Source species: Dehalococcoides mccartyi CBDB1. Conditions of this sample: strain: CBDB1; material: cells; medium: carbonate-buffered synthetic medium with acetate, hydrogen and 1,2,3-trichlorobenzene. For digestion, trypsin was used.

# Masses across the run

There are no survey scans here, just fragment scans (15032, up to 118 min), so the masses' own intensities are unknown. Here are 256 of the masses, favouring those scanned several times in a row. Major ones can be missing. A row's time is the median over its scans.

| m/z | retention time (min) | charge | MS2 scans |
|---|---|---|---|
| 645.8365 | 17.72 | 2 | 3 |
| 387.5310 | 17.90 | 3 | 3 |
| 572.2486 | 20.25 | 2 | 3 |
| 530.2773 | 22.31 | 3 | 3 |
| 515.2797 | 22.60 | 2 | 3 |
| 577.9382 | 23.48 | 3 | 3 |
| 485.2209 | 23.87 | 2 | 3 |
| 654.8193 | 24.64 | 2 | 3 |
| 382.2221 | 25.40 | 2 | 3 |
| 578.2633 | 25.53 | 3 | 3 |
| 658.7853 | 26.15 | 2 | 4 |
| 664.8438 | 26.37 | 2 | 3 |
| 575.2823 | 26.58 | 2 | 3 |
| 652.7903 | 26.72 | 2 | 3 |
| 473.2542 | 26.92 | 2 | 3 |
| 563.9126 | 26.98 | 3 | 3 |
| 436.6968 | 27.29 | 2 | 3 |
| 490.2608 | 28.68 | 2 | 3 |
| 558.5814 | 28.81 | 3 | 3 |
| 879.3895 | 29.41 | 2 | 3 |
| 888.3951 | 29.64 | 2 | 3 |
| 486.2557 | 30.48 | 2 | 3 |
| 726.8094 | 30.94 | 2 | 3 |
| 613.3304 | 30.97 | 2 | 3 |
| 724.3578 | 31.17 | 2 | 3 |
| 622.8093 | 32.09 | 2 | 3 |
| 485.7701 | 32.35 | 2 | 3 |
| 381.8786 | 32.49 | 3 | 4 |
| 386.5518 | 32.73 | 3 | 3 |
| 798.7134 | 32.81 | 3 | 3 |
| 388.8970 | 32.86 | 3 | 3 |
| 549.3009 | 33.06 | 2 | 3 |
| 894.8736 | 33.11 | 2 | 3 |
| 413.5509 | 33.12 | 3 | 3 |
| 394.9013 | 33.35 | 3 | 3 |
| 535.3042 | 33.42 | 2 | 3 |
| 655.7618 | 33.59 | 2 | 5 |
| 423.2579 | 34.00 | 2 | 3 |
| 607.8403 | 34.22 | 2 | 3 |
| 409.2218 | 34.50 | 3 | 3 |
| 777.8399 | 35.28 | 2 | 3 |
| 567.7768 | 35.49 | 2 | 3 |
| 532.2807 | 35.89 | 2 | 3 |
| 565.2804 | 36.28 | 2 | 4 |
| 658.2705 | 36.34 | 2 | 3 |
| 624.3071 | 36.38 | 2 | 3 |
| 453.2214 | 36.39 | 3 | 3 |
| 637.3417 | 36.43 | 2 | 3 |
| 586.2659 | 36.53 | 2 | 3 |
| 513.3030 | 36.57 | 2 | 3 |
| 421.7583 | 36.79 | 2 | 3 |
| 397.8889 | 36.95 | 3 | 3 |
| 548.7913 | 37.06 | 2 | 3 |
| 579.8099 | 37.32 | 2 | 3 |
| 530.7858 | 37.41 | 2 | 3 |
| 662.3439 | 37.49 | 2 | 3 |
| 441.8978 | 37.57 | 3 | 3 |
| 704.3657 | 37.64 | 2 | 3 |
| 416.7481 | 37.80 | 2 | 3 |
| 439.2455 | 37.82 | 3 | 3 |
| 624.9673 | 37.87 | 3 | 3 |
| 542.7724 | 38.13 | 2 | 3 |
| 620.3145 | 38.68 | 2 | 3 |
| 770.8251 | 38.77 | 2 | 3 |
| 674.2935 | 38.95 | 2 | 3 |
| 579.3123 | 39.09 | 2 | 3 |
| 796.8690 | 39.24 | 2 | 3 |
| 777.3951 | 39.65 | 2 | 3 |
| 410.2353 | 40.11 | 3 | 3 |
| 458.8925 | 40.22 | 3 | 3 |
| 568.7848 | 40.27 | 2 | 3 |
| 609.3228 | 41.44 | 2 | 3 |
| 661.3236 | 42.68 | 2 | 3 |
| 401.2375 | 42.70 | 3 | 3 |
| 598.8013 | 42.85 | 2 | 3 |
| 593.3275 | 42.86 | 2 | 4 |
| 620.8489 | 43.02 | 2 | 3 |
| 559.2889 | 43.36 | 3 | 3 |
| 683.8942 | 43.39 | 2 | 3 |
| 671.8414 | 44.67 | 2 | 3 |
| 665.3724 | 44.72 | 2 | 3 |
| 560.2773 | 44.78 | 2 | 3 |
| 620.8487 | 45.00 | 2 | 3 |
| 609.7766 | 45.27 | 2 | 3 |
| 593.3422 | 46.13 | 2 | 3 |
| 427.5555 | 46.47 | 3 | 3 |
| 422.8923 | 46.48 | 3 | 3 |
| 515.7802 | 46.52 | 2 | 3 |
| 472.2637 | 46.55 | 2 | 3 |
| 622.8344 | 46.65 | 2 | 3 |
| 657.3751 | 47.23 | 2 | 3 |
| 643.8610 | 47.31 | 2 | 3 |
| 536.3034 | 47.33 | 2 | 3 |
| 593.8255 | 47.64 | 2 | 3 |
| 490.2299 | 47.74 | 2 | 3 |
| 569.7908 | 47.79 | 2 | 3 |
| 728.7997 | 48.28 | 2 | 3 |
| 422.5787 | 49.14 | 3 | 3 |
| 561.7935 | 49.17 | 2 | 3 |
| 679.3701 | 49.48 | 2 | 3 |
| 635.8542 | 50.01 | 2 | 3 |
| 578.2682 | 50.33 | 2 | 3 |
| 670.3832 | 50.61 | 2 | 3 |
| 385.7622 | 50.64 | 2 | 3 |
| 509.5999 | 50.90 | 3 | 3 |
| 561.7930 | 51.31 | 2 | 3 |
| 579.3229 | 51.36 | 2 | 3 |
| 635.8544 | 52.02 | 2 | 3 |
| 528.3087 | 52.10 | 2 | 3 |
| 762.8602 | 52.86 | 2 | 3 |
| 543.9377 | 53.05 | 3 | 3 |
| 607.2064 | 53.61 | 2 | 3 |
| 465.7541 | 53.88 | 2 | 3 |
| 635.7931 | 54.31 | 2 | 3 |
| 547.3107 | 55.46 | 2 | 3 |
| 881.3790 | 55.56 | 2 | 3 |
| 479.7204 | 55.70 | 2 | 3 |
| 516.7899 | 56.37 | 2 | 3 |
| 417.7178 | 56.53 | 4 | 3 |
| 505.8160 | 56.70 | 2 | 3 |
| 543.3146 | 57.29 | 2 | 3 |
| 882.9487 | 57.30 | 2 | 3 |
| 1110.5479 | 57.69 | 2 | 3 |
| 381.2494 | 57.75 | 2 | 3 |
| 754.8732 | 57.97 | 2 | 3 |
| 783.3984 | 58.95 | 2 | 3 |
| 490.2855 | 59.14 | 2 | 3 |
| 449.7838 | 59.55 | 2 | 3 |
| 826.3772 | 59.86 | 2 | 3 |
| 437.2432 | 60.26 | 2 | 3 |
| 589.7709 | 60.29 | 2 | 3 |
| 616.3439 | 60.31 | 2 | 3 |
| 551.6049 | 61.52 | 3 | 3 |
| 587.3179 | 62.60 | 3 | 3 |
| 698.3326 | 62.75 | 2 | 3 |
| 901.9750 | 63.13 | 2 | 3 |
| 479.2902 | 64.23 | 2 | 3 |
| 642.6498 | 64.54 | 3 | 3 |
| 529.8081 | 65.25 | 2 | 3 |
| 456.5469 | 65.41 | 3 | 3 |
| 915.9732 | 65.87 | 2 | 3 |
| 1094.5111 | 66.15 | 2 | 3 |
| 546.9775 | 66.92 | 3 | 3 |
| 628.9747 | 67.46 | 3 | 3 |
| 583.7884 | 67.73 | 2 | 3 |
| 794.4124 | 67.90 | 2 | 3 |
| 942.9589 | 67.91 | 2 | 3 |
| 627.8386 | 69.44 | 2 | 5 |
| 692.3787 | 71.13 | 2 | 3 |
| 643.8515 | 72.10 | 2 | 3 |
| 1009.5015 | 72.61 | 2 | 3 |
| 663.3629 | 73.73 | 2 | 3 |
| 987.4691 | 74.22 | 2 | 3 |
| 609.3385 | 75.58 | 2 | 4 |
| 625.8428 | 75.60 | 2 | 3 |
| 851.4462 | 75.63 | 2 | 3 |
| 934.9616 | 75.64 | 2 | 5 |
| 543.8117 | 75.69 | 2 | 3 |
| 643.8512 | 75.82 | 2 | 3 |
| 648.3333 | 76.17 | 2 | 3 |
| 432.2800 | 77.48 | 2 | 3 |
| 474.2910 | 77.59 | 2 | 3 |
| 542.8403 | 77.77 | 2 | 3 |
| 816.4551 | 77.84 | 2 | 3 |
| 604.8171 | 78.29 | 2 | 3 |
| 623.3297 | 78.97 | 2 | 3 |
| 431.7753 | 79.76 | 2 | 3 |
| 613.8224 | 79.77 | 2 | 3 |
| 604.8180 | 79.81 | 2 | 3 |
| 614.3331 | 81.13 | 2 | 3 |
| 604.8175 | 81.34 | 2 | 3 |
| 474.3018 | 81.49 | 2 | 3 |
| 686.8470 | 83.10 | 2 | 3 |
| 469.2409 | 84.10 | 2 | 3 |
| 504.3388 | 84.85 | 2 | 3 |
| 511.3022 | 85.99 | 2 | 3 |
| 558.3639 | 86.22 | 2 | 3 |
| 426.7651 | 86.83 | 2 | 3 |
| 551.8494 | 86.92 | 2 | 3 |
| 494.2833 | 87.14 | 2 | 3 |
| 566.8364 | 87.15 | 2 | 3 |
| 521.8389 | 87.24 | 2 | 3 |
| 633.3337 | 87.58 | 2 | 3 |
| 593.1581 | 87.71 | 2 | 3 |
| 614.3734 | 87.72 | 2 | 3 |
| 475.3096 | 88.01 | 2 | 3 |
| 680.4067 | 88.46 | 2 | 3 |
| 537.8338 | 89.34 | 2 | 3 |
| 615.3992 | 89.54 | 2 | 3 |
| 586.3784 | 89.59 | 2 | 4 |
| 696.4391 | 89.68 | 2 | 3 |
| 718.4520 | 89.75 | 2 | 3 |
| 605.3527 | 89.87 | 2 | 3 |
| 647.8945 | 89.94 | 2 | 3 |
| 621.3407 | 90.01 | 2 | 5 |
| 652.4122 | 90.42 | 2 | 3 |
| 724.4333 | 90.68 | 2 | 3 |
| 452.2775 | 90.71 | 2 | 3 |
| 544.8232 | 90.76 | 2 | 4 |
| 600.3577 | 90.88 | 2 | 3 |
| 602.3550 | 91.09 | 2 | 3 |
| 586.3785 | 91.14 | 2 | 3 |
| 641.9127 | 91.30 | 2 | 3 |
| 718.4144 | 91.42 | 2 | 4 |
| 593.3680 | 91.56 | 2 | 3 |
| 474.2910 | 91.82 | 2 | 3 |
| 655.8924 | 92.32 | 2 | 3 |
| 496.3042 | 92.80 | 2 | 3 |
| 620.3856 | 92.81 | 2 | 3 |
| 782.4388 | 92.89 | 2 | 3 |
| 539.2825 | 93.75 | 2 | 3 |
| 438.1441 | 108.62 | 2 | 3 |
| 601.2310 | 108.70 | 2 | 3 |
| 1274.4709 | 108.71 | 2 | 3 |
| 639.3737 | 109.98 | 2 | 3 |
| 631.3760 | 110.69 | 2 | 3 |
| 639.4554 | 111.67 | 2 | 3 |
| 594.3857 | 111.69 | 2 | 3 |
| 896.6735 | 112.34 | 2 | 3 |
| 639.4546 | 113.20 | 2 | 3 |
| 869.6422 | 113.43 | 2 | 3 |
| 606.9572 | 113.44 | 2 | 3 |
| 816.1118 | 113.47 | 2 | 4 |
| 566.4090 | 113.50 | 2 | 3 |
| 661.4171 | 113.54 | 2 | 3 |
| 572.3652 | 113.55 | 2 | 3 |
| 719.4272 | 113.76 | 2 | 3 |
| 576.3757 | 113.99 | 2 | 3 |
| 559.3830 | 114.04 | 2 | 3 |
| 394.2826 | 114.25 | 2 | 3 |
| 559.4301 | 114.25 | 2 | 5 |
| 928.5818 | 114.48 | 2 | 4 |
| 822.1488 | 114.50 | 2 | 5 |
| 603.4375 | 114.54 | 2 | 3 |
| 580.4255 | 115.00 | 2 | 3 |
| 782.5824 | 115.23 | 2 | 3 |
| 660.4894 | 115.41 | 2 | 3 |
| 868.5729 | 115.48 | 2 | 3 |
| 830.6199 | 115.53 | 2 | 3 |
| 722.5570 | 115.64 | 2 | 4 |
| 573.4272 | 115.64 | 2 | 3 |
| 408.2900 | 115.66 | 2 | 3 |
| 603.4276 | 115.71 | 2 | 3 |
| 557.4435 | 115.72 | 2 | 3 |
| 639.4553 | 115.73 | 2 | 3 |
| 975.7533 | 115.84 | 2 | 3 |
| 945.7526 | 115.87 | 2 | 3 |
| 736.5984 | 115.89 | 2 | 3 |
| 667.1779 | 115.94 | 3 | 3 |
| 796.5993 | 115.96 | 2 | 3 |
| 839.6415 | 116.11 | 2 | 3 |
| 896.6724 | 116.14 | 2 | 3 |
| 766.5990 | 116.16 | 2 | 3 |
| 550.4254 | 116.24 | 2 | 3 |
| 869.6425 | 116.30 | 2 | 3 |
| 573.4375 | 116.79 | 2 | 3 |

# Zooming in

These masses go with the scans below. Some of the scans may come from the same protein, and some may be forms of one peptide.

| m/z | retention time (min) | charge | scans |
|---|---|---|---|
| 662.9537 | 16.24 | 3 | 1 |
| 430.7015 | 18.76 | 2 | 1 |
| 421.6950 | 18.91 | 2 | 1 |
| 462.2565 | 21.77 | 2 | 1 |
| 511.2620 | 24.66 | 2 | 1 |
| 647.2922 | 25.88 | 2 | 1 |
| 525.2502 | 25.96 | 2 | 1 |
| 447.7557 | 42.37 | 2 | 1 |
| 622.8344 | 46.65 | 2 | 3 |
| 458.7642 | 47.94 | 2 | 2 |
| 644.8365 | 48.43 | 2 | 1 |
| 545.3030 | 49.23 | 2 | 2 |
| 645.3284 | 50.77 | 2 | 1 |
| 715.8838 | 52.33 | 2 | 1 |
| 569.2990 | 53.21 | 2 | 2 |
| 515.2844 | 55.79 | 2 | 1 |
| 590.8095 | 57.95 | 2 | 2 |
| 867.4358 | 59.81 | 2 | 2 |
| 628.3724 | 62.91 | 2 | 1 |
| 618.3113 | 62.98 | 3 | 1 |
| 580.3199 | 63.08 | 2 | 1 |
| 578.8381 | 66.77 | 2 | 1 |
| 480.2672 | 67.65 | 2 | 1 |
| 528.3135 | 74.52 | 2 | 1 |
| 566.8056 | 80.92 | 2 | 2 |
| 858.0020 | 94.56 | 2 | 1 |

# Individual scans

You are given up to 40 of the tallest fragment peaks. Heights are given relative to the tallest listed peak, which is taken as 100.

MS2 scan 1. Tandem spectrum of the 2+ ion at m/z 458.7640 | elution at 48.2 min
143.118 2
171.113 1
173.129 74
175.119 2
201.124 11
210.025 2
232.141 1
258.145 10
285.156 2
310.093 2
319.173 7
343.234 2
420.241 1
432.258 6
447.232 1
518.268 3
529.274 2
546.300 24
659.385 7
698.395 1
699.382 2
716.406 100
Possible sequences:
1. SIGLNLSGR (firm)
Protein: 3-dehydroquinate synthase (aroB, Q3ZZN1)
Peak labels: 716.406 [y_7], 173.129 [a_2], 546.300 [y_5], 201.124 [b_2], 258.145 [b_3], 319.173 [y_3], 659.385 [y_6], 432.258 [y_4], 143.118 [int IG-CO], 699.382 [y_7-NH3], 529.274 [y_5-NH3], 285.156 [int GLN], 175.119 [y_1], 171.113 [int IG], 698.395 [y_7-H2O], 232.141 [y_2]

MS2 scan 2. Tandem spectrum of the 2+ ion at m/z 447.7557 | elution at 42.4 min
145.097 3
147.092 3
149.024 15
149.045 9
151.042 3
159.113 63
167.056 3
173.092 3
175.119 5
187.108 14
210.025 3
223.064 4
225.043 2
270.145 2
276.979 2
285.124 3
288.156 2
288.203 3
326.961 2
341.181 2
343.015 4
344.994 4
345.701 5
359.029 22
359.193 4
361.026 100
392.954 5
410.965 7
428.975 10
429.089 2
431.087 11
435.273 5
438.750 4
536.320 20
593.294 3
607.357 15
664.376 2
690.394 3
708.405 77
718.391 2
Possible sequences:
1. SVTATFIR (firm)
Protein: Bacterial repeat domain-containing protein (cbdbA1717, A0A916KNF3)
Peak labels: 708.405 [y_6], 159.113 [a_2], 536.320 [y_4], 607.357 [y_5], 187.108 [b_2], 435.273 [y_3], 345.701 [y_6-H2O²⁺], 175.119 [y_1], 438.750 [p-H2O²⁺], 359.193 [b_4], 690.394 [y_6-H2O], 173.092 [int TA], 145.097 [int TA-CO], 288.203 [y_2], 288.156 [b_3], 341.181 [b_4-H2O], 270.145 [b_3-H2O]

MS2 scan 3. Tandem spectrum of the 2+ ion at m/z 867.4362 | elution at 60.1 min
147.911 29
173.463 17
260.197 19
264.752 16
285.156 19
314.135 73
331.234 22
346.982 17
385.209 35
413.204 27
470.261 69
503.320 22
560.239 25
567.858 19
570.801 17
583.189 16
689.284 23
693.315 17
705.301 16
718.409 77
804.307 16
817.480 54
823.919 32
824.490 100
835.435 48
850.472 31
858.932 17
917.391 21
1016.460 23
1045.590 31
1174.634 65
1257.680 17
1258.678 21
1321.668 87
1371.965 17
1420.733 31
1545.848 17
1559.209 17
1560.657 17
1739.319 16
Possible sequences:
1. SPEVM(ox)EDIVSQTAAIK (firm)
Protein: 3-dehydroquinate synthase (aroB, Q3ZZN1)
Peak labels: 1321.668 [y_12], 718.409 [y_7], 314.135 [b_3], 1174.634 [y_11], 817.480 [y_8], 835.435 [p-CH4SO²⁺], 385.209 [a_4], 823.919 [y_15²⁺], 1045.590 [y_10], 1420.733 [y_13], 413.204 [b_4], 560.239 [b_5], 689.284 [b_6], 1016.460 [b_9], 331.234 [y_3], 503.320 [y_5], 917.391 [b_8], 260.197 [y_2], 804.307 [b_7]

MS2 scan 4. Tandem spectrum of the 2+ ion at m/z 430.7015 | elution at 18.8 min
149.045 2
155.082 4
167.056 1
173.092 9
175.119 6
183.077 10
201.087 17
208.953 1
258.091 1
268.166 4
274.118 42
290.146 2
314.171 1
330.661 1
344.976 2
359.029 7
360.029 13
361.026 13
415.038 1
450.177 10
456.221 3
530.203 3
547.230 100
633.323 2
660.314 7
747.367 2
Possible sequences:
1. EAIPC(cam)DR (firm)
Protein: 3-dehydroquinate synthase (aroB, Q3ZZN1)
Peak labels: 547.230 [y_4], 274.118 [y_4²⁺], 201.087 [b_2], 450.177 [y_3], 183.077 [b_2-H2O], 173.092 [a_2], 660.314 [y_5], 175.119 [y_1], 530.203 [y_4-NH3], 290.146 [y_2], 258.091 [int PC(cam)], 330.661 [y_5²⁺], 314.171 [b_3]

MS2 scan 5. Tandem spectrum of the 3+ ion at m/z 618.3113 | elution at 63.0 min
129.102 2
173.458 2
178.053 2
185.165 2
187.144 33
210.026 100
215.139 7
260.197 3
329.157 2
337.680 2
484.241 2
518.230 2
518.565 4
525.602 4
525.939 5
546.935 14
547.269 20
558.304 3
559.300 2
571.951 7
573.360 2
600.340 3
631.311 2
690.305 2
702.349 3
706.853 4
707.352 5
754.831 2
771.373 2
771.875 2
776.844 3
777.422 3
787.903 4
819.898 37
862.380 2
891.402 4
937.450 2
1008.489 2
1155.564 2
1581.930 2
Possible sequences:
1. TLPEKEFAC(cam)GM(ox)AEIIK (firm)
Protein: 3-dehydroquinate synthase (aroB, Q3ZZN1)
Peak labels: 819.898 [y_14²⁺], 187.144 [y_3²⁺], 547.269 [y_14³⁺ iso1], 546.935 [y_14³⁺], 215.139 [b_2], 707.352 [y_12²⁺ iso1], 787.903 [y_14-CH4SO²⁺], 706.853 [y_12²⁺], 777.422 [y_7], 702.349 [int PEKEFA], 260.197 [y_2], 1008.489 [y_9], 631.311 [int PEKEF], 129.102 [y_1-H2O], 1155.564 [y_10], 937.450 [y_8], 771.875 [y_13²⁺ iso1], 771.373 [y_13²⁺], 484.241 [int PEKE], 573.360 [y_5]

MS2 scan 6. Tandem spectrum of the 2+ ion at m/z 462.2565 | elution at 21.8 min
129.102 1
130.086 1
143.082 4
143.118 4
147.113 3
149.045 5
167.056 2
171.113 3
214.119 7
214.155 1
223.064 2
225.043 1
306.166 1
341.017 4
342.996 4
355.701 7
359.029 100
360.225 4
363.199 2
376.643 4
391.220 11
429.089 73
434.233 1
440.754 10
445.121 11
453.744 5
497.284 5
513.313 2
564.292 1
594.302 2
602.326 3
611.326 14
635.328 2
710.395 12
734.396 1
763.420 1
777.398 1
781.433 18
Possible sequences:
1. (carb)-VAVNHGGVK (good)
Protein: 3-dehydroquinate synthase (aroB, Q3ZZN1)
Peak labels: 781.433 [y_8], 611.326 [y_6], 710.395 [y_7], 391.220 [y_8²⁺], 214.119 [b_2], 355.701 [y_7²⁺], 497.284 [y_5], 453.744 [p-NH3²⁺], 360.225 [y_4], 143.082 [b_1], 147.113 [y_1], 594.302 [y_6-NH3], 129.102 [y_1-H2O], 777.398 [b_8], 306.166 [y_6²⁺], 564.292 [b_5], 130.086 [y_1-NH3]

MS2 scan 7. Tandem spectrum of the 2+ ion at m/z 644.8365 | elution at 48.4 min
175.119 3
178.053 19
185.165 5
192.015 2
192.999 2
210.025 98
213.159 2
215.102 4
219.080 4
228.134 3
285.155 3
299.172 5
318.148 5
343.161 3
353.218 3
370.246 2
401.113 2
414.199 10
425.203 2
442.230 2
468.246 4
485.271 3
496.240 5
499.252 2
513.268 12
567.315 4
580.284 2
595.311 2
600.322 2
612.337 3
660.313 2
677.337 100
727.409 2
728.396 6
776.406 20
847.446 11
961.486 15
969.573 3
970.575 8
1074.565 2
Possible sequences:
1. VDLNAVPANGYR (firm)
Protein: Bacterial repeat domain-containing protein (cbdbA1717, A0A916KNF3)
Peak labels: 677.337 [y_6], 776.406 [y_7], 961.486 [y_9], 513.268 [b_5], 847.446 [y_8], 414.199 [int DLNA], 496.240 [b_5-NH3], 299.172 [int LNA], 215.102 [b_2], 485.271 [a_5], 228.134 [int LN], 175.119 [y_1], 612.337 [b_6], 285.155 [int NAV], 343.161 [int DLN], 442.230 [b_4], 1074.565 [y_10], 660.313 [y_6-NH3], 580.284 [y_5], 425.203 [b_4-NH3]

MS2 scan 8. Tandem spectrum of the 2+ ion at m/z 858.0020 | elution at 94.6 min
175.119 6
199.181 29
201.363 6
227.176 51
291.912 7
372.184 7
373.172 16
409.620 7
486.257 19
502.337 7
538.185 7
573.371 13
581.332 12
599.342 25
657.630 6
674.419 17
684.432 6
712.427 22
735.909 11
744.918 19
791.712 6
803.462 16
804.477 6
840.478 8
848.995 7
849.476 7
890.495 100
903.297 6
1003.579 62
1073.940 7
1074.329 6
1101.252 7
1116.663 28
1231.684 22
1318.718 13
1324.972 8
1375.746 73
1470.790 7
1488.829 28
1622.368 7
Possible sequences:
1. ILIGSDLLSETATLLR (firm)
Protein: 3-dehydroquinate synthase (aroB, Q3ZZN1)
Peak labels: 890.495 [y_8], 1375.746 [y_13], 1003.579 [y_9], 227.176 [b_2], 199.181 [a_2], 1488.829 [y_14], 1116.663 [y_10], 599.342 [b_6], 712.427 [b_7], 1231.684 [y_11], 744.918 [y_14²⁺], 674.419 [y_6], 373.172 [int IGSD], 803.462 [y_7], 1318.718 [y_12], 573.371 [y_5], 581.332 [b_6-H2O], 735.909 [y_14-H2O²⁺], 848.995 [p-H2O²⁺], 502.337 [y_4], 684.432 [a_7], 175.119 [y_1]

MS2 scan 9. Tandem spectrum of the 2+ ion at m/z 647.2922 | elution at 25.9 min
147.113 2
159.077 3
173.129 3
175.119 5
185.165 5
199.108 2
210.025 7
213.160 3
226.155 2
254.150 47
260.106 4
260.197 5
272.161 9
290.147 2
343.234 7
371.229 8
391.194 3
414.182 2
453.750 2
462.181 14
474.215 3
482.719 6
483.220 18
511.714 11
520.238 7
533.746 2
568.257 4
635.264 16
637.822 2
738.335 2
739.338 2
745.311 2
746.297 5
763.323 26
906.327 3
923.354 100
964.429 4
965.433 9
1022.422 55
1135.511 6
Possible sequences:
1. ASIVC(cam)QDETDR (firm)
Protein: 3-dehydroquinate synthase (aroB, Q3ZZN1)
Peak labels: 923.354 [y_7], 1022.422 [y_8], 254.150 [b_3-H2O], 763.323 [y_6], 635.264 [y_5], 462.181 [y_7²⁺], 511.714 [y_8²⁺], 272.161 [b_3], 371.229 [b_4], 520.238 [y_4], 343.234 [a_4], 1135.511 [y_9], 175.119 [y_1], 185.165 [int IV-CO], 746.297 [y_6-NH3], 260.106 [int VC(cam)], 568.257 [y_9²⁺], 391.194 [y_3], 906.327 [y_7-NH3], 213.160 [int IV], 159.077 [b_2], 745.311 [y_6-H2O], 290.147 [y_2]

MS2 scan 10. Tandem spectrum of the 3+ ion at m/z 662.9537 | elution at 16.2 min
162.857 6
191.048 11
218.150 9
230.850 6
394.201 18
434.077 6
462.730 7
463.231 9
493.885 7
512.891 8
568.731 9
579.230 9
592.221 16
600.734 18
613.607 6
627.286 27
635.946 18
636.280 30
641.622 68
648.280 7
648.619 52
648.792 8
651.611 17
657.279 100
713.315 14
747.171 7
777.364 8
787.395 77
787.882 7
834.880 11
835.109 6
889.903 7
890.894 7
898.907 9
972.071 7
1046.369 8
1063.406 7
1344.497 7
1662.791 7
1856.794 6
Possible sequences: none found

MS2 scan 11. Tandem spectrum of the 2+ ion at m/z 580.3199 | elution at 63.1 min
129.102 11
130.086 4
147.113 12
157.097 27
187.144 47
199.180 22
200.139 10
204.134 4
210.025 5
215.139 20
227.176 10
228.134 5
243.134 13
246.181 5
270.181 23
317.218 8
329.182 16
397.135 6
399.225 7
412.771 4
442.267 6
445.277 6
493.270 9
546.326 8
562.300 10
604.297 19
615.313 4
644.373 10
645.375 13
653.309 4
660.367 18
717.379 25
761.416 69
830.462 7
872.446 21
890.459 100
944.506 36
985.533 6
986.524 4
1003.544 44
Possible sequences:
1. (carb)-LLETNTQAVK (good)
Protein: 3-dehydroquinate synthase (aroB, Q3ZZN1)
Peak labels: 890.459 [y_8], 761.416 [y_7], 1003.544 [y_9], 157.097 [b_1], 270.181 [b_2], 872.446 [y_8-H2O], 215.139 [int LE-CO], 660.367 [y_6], 243.134 [int LE], 147.113 [y_1], 129.102 [a_1], 493.270 [y_9-H2O²⁺], 546.326 [y_5], 317.218 [y_3], 399.225 [b_3], 985.533 [y_9-H2O], 445.277 [y_4], 246.181 [y_2], 986.524 [y_9-NH3], 130.086 [y_1-NH3]

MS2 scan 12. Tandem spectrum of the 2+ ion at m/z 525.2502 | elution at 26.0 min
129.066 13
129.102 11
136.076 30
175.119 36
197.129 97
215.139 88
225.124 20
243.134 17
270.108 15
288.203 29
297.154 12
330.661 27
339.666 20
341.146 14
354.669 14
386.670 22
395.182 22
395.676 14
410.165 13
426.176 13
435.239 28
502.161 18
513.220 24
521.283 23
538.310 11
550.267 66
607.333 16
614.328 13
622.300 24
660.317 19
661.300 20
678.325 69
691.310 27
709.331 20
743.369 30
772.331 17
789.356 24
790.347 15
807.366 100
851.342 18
Possible sequences:
1. EIEQDM(ox)LR (firm)
Protein: Type-4 uracil-DNA glycosylase (cbdbA391, A0A916NUB6)
Peak labels: 807.366 [y_6], 215.139 [a_2], 678.325 [y_5], 550.267 [y_4], 175.119 [y_1], 743.369 [y_6-CH4SO], 288.203 [y_2], 435.239 [y_3], 330.661 [y_5-H2O²⁺], 789.356 [y_6-H2O], 395.182 [y_6-H2O²⁺], 339.666 [y_5²⁺], 225.124 [b_2-H2O], 661.300 [y_5-NH3], 660.317 [y_5-H2O], 243.134 [b_2], 790.347 [y_6-NH3], 395.676 [y_6-NH3²⁺], 614.328 [y_5-CH4SO]

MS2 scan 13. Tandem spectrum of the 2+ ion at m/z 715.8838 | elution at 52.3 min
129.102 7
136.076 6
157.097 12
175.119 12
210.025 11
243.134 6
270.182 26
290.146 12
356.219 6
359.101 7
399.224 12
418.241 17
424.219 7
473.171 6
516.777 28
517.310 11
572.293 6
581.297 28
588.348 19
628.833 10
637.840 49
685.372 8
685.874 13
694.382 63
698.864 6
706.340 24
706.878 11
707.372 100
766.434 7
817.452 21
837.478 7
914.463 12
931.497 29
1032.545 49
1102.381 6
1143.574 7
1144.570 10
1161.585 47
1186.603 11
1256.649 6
Relative to scan 11, this peptide measures about 271.13 Da heavier. Recurring here: that scan's b_1, b_2 and b_3. Shifted by that mass: that scan's y_1 to 418.241 (y_3 here), y_2 to 517.310 (y_4 here), y_3 to 588.348 (y_5 here), y_5 to 817.452 (y_7 here), y_6 to 931.497 (y_8 here).
Possible sequences:
1. (carb)-LLETNTQAVKDR (fair)
Protein: 3-dehydroquinate synthase (aroB, Q3ZZN1), if the peptide is right
Peak labels: 707.372 [p-NH3²⁺], 637.840 [y_11²⁺], 1032.545 [y_9], 1161.585 [y_10], 931.497 [y_8], 581.297 [y_10²⁺], 516.777 [y_9²⁺], 270.182 [b_2], 817.452 [y_7], 588.348 [y_5], 418.241 [y_3], 290.146 [y_2], 399.224 [b_3], 914.463 [b_8], 175.119 [y_1], 157.097 [b_1], 517.310 [y_4], 706.878 [p-H2O²⁺], 1144.570 [y_10-NH3], 628.833 [b_11²⁺], 129.102 [a_1], 1143.574 [y_10-H2O], 1256.649 [b_11], 243.134 [int LE], 572.293 [y_10-H2O²⁺]

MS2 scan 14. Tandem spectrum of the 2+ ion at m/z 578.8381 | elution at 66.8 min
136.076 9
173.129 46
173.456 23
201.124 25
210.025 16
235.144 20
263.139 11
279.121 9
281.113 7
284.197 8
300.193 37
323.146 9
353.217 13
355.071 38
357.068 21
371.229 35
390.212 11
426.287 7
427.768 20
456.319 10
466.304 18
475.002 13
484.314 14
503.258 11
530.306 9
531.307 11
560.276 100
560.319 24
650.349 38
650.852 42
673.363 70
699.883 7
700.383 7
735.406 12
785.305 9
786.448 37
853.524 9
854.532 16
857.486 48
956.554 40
Possible sequences:
1. SIVALLGGNGAGK (firm)
Protein: Branched chain amino acid ABC transporter,ATP-binding protein (cbdbA895, A0A916KMH9)
Peak labels: 560.276 [y_7], 673.363 [y_8], 857.486 [y_10], 173.129 [a_2], 956.554 [y_11], 300.193 [b_3], 786.448 [y_9], 371.229 [b_4], 201.124 [b_2], 466.304 [b_5-H2O], 484.314 [b_5], 353.217 [b_4-H2O], 503.258 [y_6], 456.319 [a_5], 284.197 [int IVA]

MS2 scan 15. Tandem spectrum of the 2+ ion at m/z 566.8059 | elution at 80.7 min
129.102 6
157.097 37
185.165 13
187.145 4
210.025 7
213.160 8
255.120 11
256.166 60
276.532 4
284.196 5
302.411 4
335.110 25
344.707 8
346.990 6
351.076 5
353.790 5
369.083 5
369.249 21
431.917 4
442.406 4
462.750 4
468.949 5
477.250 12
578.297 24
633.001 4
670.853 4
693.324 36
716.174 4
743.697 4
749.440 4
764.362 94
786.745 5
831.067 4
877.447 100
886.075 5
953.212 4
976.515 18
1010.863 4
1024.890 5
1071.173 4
Possible sequences:
1. (carb)-LVIADTGC(cam)LK (good)
Protein: 3-dehydroquinate synthase (aroB, Q3ZZN1)
Peak labels: 877.447 [y_8], 764.362 [y_7], 256.166 [b_2], 157.097 [b_1], 693.324 [y_6], 578.297 [y_5], 369.249 [b_3], 976.515 [y_9], 185.165 [int VI-CO], 477.250 [y_4], 213.160 [int VI], 129.102 [a_1], 284.196 [int VIA]

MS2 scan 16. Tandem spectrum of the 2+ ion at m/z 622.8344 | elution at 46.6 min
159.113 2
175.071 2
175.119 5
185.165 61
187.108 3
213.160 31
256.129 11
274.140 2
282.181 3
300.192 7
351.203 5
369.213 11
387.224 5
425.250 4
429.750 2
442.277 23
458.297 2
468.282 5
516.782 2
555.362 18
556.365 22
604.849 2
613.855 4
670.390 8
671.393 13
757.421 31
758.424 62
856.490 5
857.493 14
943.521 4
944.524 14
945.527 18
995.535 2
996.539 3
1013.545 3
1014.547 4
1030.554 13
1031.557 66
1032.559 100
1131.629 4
Possible sequences: no confident match

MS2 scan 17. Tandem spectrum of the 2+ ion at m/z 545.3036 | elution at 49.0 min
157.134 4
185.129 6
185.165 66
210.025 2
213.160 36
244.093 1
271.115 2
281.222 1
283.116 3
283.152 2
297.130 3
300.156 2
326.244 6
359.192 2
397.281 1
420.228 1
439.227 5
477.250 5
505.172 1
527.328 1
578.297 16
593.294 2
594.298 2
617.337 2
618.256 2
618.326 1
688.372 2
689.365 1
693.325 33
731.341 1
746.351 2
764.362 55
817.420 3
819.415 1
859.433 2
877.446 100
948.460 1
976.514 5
Against scan 15, the neutral mass is about 43.00 Da lighter. Shared peaks include scan 15's y_4, y_5, y_6, y_7, y_8 and y_9. Shifted by that mass: scan 15's b_2 to 213.160, b_3 to 326.244.
Possible sequences:
1. LVIADTGC(cam)LK (firm)
Protein: 3-dehydroquinate synthase (aroB, Q3ZZN1)
Peak labels: 877.446 [y_8], 185.165 [a_2], 764.362 [y_7], 213.160 [b_2], 693.325 [y_6], 578.297 [y_5], 326.244 [b_3], 185.129 [int IA], 439.227 [y_8²⁺], 976.514 [y_9], 477.250 [y_4], 157.134 [int IA-CO], 859.433 [y_8-H2O], 300.156 [int IAD], 746.351 [y_7-H2O], 420.228 [y_3], 397.281 [b_4]

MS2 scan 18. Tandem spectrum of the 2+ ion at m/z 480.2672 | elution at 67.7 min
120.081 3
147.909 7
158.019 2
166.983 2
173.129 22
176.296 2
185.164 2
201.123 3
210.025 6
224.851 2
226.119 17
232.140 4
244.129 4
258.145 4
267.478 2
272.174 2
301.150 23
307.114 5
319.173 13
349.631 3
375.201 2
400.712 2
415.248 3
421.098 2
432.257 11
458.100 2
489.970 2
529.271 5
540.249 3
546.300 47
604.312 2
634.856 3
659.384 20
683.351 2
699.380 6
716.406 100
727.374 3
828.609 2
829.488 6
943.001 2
Compared with scan 1, the neutral mass is about 43.01 Da heavier. Recurring here: that scan's y_2, y_3, y_4, y_5, y_6 and y_7. Moved by the same mass: scan 1's b_2 to 244.129, b_3 to 301.150.
Possible sequences:
1. (carb)-SIGLNLSGR (good)
Protein: 3-dehydroquinate synthase (aroB, Q3ZZN1)
Peak labels: 716.406 [y_7], 546.300 [y_5], 301.150 [b_3], 173.129 [int LS-CO], 659.384 [y_6], 226.119 [b_2-H2O], 319.173 [y_3], 432.257 [y_4], 699.380 [y_7-NH3], 829.488 [y_8], 529.271 [y_5-NH3], 258.145 [int LSG], 244.129 [b_2], 232.140 [y_2], 201.123 [int LS], 415.248 [y_8²⁺]

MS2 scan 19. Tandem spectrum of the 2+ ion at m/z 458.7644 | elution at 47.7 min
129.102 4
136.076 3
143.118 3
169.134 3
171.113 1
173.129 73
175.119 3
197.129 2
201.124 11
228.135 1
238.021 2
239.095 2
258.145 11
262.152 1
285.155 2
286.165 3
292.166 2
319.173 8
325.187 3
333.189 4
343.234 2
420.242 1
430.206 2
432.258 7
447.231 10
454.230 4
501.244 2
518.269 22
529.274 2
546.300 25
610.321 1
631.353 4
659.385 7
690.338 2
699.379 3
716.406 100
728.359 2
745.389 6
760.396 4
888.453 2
Same precursor as scan 1. Shared peaks include scan 1's b_2, b_3, y_1, y_3, y_4, y_5, y_6 and y_7.
Possible sequences:
1. SIGLNLSGR (firm)
Protein: 3-dehydroquinate synthase (aroB, Q3ZZN1)
Peak labels: 716.406 [y_7], 173.129 [a_2], 546.300 [y_5], 258.145 [b_3], 201.124 [b_2], 319.173 [y_3], 659.385 [y_6], 432.258 [y_4], 143.118 [int IG-CO], 175.119 [y_1], 699.379 [y_7-NH3], 529.274 [y_5-NH3], 285.155 [int GLN], 171.113 [int IG], 228.135 [int LN]

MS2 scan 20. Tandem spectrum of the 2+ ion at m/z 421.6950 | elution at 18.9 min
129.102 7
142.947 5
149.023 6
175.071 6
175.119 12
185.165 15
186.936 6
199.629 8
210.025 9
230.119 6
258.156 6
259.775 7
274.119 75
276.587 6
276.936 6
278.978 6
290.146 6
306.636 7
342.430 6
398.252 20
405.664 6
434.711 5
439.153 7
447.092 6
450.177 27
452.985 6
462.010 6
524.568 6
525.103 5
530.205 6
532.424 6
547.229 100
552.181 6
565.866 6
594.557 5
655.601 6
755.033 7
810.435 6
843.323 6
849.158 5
Possible sequences:
1. (pyro)-QAIPC(cam)DR (fair)
Protein: a variant or close relative of 3-dehydroquinate synthase (aroB, Q3ZZN1), if the peptide is right
Peak labels: 547.229 [y_4], 274.119 [y_4²⁺], 450.177 [y_3], 175.119 [y_1], 290.146 [y_2], 530.205 [y_4-NH3]

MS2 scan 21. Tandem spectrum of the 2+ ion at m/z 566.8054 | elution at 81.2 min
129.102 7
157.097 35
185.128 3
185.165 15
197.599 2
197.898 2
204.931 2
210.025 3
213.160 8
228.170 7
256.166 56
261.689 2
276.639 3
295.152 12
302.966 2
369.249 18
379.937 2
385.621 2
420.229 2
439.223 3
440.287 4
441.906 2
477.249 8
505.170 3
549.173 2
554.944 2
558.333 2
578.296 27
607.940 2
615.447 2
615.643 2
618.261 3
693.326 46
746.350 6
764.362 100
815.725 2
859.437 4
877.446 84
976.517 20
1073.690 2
Same precursor as scan 15. Shared peaks include that scan's b_2, b_3, y_4, y_5, y_6, y_7, y_8 and y_9.
Possible sequences:
1. (carb)-LVIADTGC(cam)LK (good)
Protein: 3-dehydroquinate synthase (aroB, Q3ZZN1)
Peak labels: 764.362 [y_7], 877.446 [y_8], 256.166 [b_2], 693.326 [y_6], 157.097 [b_1], 578.296 [y_5], 976.517 [y_9], 369.249 [b_3], 185.165 [int VI-CO], 213.160 [int VI], 477.249 [y_4], 129.102 [a_1], 228.170 [a_2], 746.350 [y_7-H2O], 859.437 [y_8-H2O], 440.287 [b_4], 185.128 [int IA], 439.223 [y_8²⁺], 420.229 [y_3]

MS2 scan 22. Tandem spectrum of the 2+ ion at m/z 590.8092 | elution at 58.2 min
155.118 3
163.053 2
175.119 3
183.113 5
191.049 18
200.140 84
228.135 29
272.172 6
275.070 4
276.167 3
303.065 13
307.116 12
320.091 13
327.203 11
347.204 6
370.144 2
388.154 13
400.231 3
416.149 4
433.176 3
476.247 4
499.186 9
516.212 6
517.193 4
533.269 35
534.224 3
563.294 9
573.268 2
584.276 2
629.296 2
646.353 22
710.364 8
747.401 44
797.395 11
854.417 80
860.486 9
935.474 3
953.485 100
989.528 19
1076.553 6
Possible sequences:
1. NIVGSFYQPR (firm)
Protein: 3-dehydroquinate synthase (aroB, Q3ZZN1)
Peak labels: 953.485 [y_8], 200.140 [a_2], 854.417 [y_7], 228.135 [b_2], 797.395 [y_6], 327.203 [b_3], 563.294 [y_4], 710.364 [y_5], 272.172 [y_2], 400.231 [y_3], 175.119 [y_1], 935.474 [y_8-H2O]

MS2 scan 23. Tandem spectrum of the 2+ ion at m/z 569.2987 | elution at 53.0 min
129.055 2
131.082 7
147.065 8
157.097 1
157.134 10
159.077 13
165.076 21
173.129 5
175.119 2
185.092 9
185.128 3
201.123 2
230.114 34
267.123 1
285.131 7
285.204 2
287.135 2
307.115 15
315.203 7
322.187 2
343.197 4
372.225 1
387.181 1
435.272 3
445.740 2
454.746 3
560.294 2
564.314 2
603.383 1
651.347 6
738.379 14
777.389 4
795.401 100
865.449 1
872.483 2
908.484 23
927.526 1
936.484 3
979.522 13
Possible sequences:
1. SAAIGSSELFR (firm)
Protein: 3-dehydroquinate synthase (aroB, Q3ZZN1)
Peak labels: 795.401 [y_7], 230.114 [b_3], 908.484 [y_8], 738.379 [y_6], 159.077 [b_2], 979.522 [y_9], 157.134 [int AI-CO], 315.203 [a_4], 131.082 [a_2], 651.347 [y_5], 343.197 [b_4], 777.389 [y_7-H2O], 435.272 [y_3], 454.746 [y_8²⁺], 185.128 [int AI], 175.119 [y_1], 445.740 [y_8-H2O²⁺], 560.294 [p-H2O²⁺], 564.314 [y_4], 322.187 [y_2]

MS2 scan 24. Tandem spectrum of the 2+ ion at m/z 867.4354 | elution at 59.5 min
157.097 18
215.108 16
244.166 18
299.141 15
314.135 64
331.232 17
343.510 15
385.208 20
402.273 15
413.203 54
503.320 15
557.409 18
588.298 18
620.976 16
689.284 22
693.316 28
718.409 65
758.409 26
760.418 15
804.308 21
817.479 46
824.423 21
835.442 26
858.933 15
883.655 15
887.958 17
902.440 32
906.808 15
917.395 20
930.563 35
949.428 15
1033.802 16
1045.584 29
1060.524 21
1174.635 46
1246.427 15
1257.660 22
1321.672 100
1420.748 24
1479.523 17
Same precursor as scan 3. The peaks in common include scan 3's y_3, y_5, y_7, y_8, y_10, y_11, y_12 and y_13.
Possible sequences:
1. SPEVM(ox)EDIVSQTAAIK (firm)
Protein: 3-dehydroquinate synthase (aroB, Q3ZZN1)
Peak labels: 1321.672 [y_12], 718.409 [y_7], 314.135 [b_3], 413.203 [b_4], 1174.635 [y_11], 817.479 [y_8], 930.563 [y_9], 1045.584 [y_10], 835.442 [p-CH4SO²⁺], 1420.748 [y_13], 689.284 [b_6], 804.308 [b_7], 917.395 [b_8], 385.208 [a_4], 157.097 [a_2], 331.232 [y_3], 402.273 [y_4], 503.320 [y_5]

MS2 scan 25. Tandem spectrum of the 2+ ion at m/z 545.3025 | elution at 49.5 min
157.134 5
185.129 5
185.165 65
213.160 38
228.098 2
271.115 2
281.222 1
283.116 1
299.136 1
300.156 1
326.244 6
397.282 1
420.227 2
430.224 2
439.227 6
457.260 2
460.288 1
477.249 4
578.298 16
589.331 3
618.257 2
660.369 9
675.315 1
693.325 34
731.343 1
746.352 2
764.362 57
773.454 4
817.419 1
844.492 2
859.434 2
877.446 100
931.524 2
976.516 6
The same precursor as scan 17. Shared peaks include that scan's y_3, y_4, y_5, y_6, y_7, y_8, y_8²⁺ and y_9.
Possible sequences:
1. LVIADTGC(cam)LK (firm)
Protein: 3-dehydroquinate synthase (aroB, Q3ZZN1)
Peak labels: 877.446 [y_8], 185.165 [a_2], 764.362 [y_7], 213.160 [b_2], 693.325 [y_6], 578.298 [y_5], 326.244 [b_3], 976.516 [y_9], 439.227 [y_8²⁺], 185.129 [int IA], 157.134 [int IA-CO], 477.249 [y_4], 859.434 [y_8-H2O], 430.224 [y_8-H2O²⁺], 420.227 [y_3], 746.352 [y_7-H2O], 300.156 [int IAD], 675.315 [y_6-H2O], 397.282 [b_4]

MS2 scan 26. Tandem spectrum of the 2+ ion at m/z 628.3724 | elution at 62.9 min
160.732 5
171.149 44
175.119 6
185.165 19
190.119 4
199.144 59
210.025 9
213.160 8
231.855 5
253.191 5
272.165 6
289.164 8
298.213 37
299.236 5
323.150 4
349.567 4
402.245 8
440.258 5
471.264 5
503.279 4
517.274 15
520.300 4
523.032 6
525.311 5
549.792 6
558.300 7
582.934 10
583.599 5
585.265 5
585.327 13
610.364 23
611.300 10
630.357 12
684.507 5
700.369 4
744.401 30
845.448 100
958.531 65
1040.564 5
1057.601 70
Possible sequences:
1. VVVITNIDINR (firm)
Protein: 3-dehydroquinate synthase (aroB, Q3ZZN1)
Peak labels: 845.448 [y_7], 1057.601 [y_9], 958.531 [y_8], 199.144 [b_2], 171.149 [a_2], 298.213 [b_3], 744.401 [y_6], 185.165 [int VI-CO], 517.274 [y_4], 630.357 [y_5], 213.160 [int VI], 289.164 [y_2], 402.245 [y_3], 175.119 [y_1], 520.300 [y_9-H2O²⁺]

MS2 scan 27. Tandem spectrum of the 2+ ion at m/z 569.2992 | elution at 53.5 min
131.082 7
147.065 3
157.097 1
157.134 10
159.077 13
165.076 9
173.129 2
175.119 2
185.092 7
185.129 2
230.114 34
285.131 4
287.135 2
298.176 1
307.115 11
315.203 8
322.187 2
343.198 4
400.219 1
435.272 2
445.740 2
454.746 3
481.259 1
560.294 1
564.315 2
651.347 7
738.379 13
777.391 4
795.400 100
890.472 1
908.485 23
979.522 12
The same precursor as scan 23. Recurring here: that scan's y_3, y_4, y_5, y_6, y_7, y_8, y_8²⁺ and y_9.
Possible sequences:
1. SAAIGSSELFR (firm)
Protein: 3-dehydroquinate synthase (aroB, Q3ZZN1)
Peak labels: 795.400 [y_7], 230.114 [b_3], 908.485 [y_8], 738.379 [y_6], 159.077 [b_2], 979.522 [y_9], 157.134 [int AI-CO], 315.203 [a_4], 651.347 [y_5], 131.082 [a_2], 343.198 [b_4], 777.391 [y_7-H2O], 454.746 [y_8²⁺], 185.129 [int AI], 564.315 [y_4], 435.272 [y_3], 175.119 [y_1], 445.740 [y_8-H2O²⁺], 322.187 [y_2], 560.294 [p-H2O²⁺], 481.259 [y_9-H2O²⁺], 400.219 [b_5], 890.472 [y_8-H2O]

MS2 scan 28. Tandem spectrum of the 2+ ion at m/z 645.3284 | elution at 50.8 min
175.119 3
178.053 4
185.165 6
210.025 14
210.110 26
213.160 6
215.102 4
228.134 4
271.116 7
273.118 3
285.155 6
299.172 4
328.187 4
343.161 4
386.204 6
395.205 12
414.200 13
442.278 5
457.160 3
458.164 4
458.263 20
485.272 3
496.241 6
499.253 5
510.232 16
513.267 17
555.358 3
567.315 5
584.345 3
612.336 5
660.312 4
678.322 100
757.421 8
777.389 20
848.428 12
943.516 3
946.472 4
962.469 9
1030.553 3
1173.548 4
Against scan 7, the neutral mass is about 0.98 Da heavier. The peaks in common include that scan's b_2, b_5, b_6 and y_1. Moved by the same mass: that scan's y_6 to 678.322, y_7 to 777.389, y_8 to 848.428, y_9 to 962.469.
Possible sequences:
1. VDLNAVPAN(deam)GYR (firm)
Protein: Bacterial repeat domain-containing protein (cbdbA1717, A0A916KNF3)
Peak labels: 678.322 [y_6], 777.389 [y_7], 513.267 [b_5], 510.232 [y_4], 414.200 [int DLNA], 848.428 [y_8], 395.205 [y_3], 962.469 [y_9], 285.155 [int NAV], 496.241 [b_5-NH3], 612.336 [b_6], 228.134 [int LN], 343.161 [int DLN], 299.172 [int LNA], 215.102 [b_2], 1173.548 [y_11-NH3], 328.187 [b_3], 485.272 [a_5], 175.119 [y_1], 584.345 [a_6]

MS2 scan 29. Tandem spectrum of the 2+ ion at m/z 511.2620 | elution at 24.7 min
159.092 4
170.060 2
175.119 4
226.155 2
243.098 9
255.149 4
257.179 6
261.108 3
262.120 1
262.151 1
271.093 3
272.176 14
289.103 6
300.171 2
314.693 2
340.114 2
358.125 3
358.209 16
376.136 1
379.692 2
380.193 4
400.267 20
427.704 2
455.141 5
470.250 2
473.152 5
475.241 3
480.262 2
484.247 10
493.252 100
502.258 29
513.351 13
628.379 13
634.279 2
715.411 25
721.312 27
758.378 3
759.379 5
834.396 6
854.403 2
Possible sequences: no peptide assigned

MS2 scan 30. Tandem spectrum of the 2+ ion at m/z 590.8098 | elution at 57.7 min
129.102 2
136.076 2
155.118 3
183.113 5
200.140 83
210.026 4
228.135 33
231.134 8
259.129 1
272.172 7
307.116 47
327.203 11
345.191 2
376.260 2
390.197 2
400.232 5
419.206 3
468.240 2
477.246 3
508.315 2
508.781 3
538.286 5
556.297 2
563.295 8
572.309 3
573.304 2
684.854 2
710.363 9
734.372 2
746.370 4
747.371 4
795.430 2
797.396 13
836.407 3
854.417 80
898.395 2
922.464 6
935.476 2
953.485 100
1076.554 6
Same precursor as scan 22. The peaks in common include scan 22's b_3, y_2, y_3, y_4, y_5, y_6, y_7 and y_8.
Possible sequences:
1. NIVGSFYQPR (firm)
Protein: 3-dehydroquinate synthase (aroB, Q3ZZN1)
Peak labels: 953.485 [y_8], 200.140 [a_2], 854.417 [y_7], 228.135 [b_2], 797.396 [y_6], 327.203 [b_3], 710.363 [y_5], 563.295 [y_4], 272.172 [y_2], 400.232 [y_3], 836.407 [y_7-H2O], 477.246 [y_8²⁺], 935.476 [y_8-H2O], 468.240 [y_8-H2O²⁺], 136.076 [imm Y], 390.197 [y_6-H2O²⁺]

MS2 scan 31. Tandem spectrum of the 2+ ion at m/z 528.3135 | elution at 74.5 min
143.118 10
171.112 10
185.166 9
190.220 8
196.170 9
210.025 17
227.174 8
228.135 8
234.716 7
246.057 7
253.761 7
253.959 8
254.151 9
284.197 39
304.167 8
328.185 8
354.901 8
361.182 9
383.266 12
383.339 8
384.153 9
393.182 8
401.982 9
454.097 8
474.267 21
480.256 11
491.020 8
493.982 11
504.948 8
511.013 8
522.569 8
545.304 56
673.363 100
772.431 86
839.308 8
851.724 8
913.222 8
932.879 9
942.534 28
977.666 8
Possible sequences:
1. LGIVQALEGR (firm)
Protein: Branched chain amino acid ABC transporter,ATP-binding protein (cbdbA895, A0A916KMH9)
Peak labels: 673.363 [y_6], 772.431 [y_7], 545.304 [y_5], 284.197 [b_3], 942.534 [y_9], 474.267 [y_4], 383.266 [b_4], 171.112 [b_2], 143.118 [a_2], 361.182 [y_3], 228.135 [int VQ]

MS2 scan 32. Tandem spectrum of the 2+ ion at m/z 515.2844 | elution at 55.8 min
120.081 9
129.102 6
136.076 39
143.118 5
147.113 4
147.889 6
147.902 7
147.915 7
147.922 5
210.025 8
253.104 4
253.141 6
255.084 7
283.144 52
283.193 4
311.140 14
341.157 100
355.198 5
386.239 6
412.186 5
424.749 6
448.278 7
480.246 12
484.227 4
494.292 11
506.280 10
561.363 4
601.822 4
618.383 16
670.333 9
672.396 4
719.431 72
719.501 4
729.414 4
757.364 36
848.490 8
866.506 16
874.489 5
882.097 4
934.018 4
Possible sequences:
1. YFTGITISK (firm)
Protein: Type-4 uracil-DNA glycosylase (cbdbA391, A0A916NUB6)
Peak labels: 719.431 [y_7], 283.144 [a_2], 136.076 [imm Y], 866.506 [y_8], 618.383 [y_6], 311.140 [b_2], 506.280 [p-H2O²⁺], 120.081 [imm F], 848.490 [y_8-H2O], 448.278 [y_4], 424.749 [y_8-H2O²⁺], 129.102 [y_1-H2O], 412.186 [b_3], 561.363 [y_5], 147.113 [y_1]

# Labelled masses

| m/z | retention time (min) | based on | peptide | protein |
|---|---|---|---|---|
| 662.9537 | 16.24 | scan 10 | unlabelled | - |
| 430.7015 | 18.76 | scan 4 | EAIPC(cam)DR | aroB |
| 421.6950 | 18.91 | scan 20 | (pyro)-QAIPC(cam)DR (uncertain) | a variant or close relative of aroB, if the peptide is right |
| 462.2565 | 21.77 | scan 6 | (carb)-VAVNHGGVK | aroB |
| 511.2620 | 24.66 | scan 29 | unlabelled | - |
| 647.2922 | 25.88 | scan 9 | ASIVC(cam)QDETDR | aroB |
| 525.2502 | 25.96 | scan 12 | EIEQDM(ox)LR | cbdbA391 |
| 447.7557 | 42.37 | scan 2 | SVTATFIR | Bacterial repeat domain-containing protein (A0A916KNF3) |
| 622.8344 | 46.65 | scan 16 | unlabelled | - |
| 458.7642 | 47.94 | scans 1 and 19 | SIGLNLSGR | aroB |
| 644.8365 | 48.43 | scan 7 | VDLNAVPANGYR | Bacterial repeat domain-containing protein (A0A916KNF3) |
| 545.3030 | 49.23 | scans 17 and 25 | LVIADTGC(cam)LK | aroB |
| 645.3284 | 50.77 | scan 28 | VDLNAVPAN(deam)GYR | Bacterial repeat domain-containing protein (A0A916KNF3) |
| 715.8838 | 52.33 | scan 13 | (carb)-LLETNTQAVKDR (uncertain) | aroB, if the peptide is right |
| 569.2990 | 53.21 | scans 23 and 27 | SAAIGSSELFR | aroB |
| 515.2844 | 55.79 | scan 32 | YFTGITISK | cbdbA391 |
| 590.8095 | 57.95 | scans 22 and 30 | NIVGSFYQPR | aroB |
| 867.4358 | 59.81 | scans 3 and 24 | SPEVM(ox)EDIVSQTAAIK | aroB |
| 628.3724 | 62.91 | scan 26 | VVVITNIDINR | aroB |
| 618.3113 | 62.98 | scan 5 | TLPEKEFAC(cam)GM(ox)AEIIK | aroB |
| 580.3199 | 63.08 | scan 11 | (carb)-LLETNTQAVK | aroB |
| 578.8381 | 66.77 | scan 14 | SIVALLGGNGAGK | cbdbA895 |
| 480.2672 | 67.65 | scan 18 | (carb)-SIGLNLSGR | aroB |
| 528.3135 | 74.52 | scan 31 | LGIVQALEGR | cbdbA895 |
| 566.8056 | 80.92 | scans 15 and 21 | (carb)-LVIADTGC(cam)LK | aroB |
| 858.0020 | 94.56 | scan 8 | ILIGSDLLSETATLLR | aroB |

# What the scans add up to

- Scans 1, 3, 4, 5, 6, 8, 9, 11, 15, 17, 18, 19, 21, 22, 23, 24, 25, 26, 27 and 30: 12 peptides of 3-dehydroquinate synthase (aroB, Q3ZZN1). These scans cover residues 3-11, 15-48, 144-209 and 212-238 of its 359 residues. Scans 13 and 20 may belong here too.
- Scans 2, 7 and 28: 2 peptides of Bacterial repeat domain-containing protein (cbdbA1717, A0A916KNF3). These scans cover residues 130-141 and 165-172 of its 432 residues.
- Scans 12 and 32: 2 peptides of Type-4 uracil-DNA glycosylase (cbdbA391, A0A916NUB6). These scans cover residues 132-140 and 171-178 of its 206 residues.
- Scans 14 and 31: 2 peptides of Branched chain amino acid ABC transporter,ATP-binding protein (cbdbA895, A0A916KMH9). These scans cover residues 29-41 and 82-91 of its 263 residues.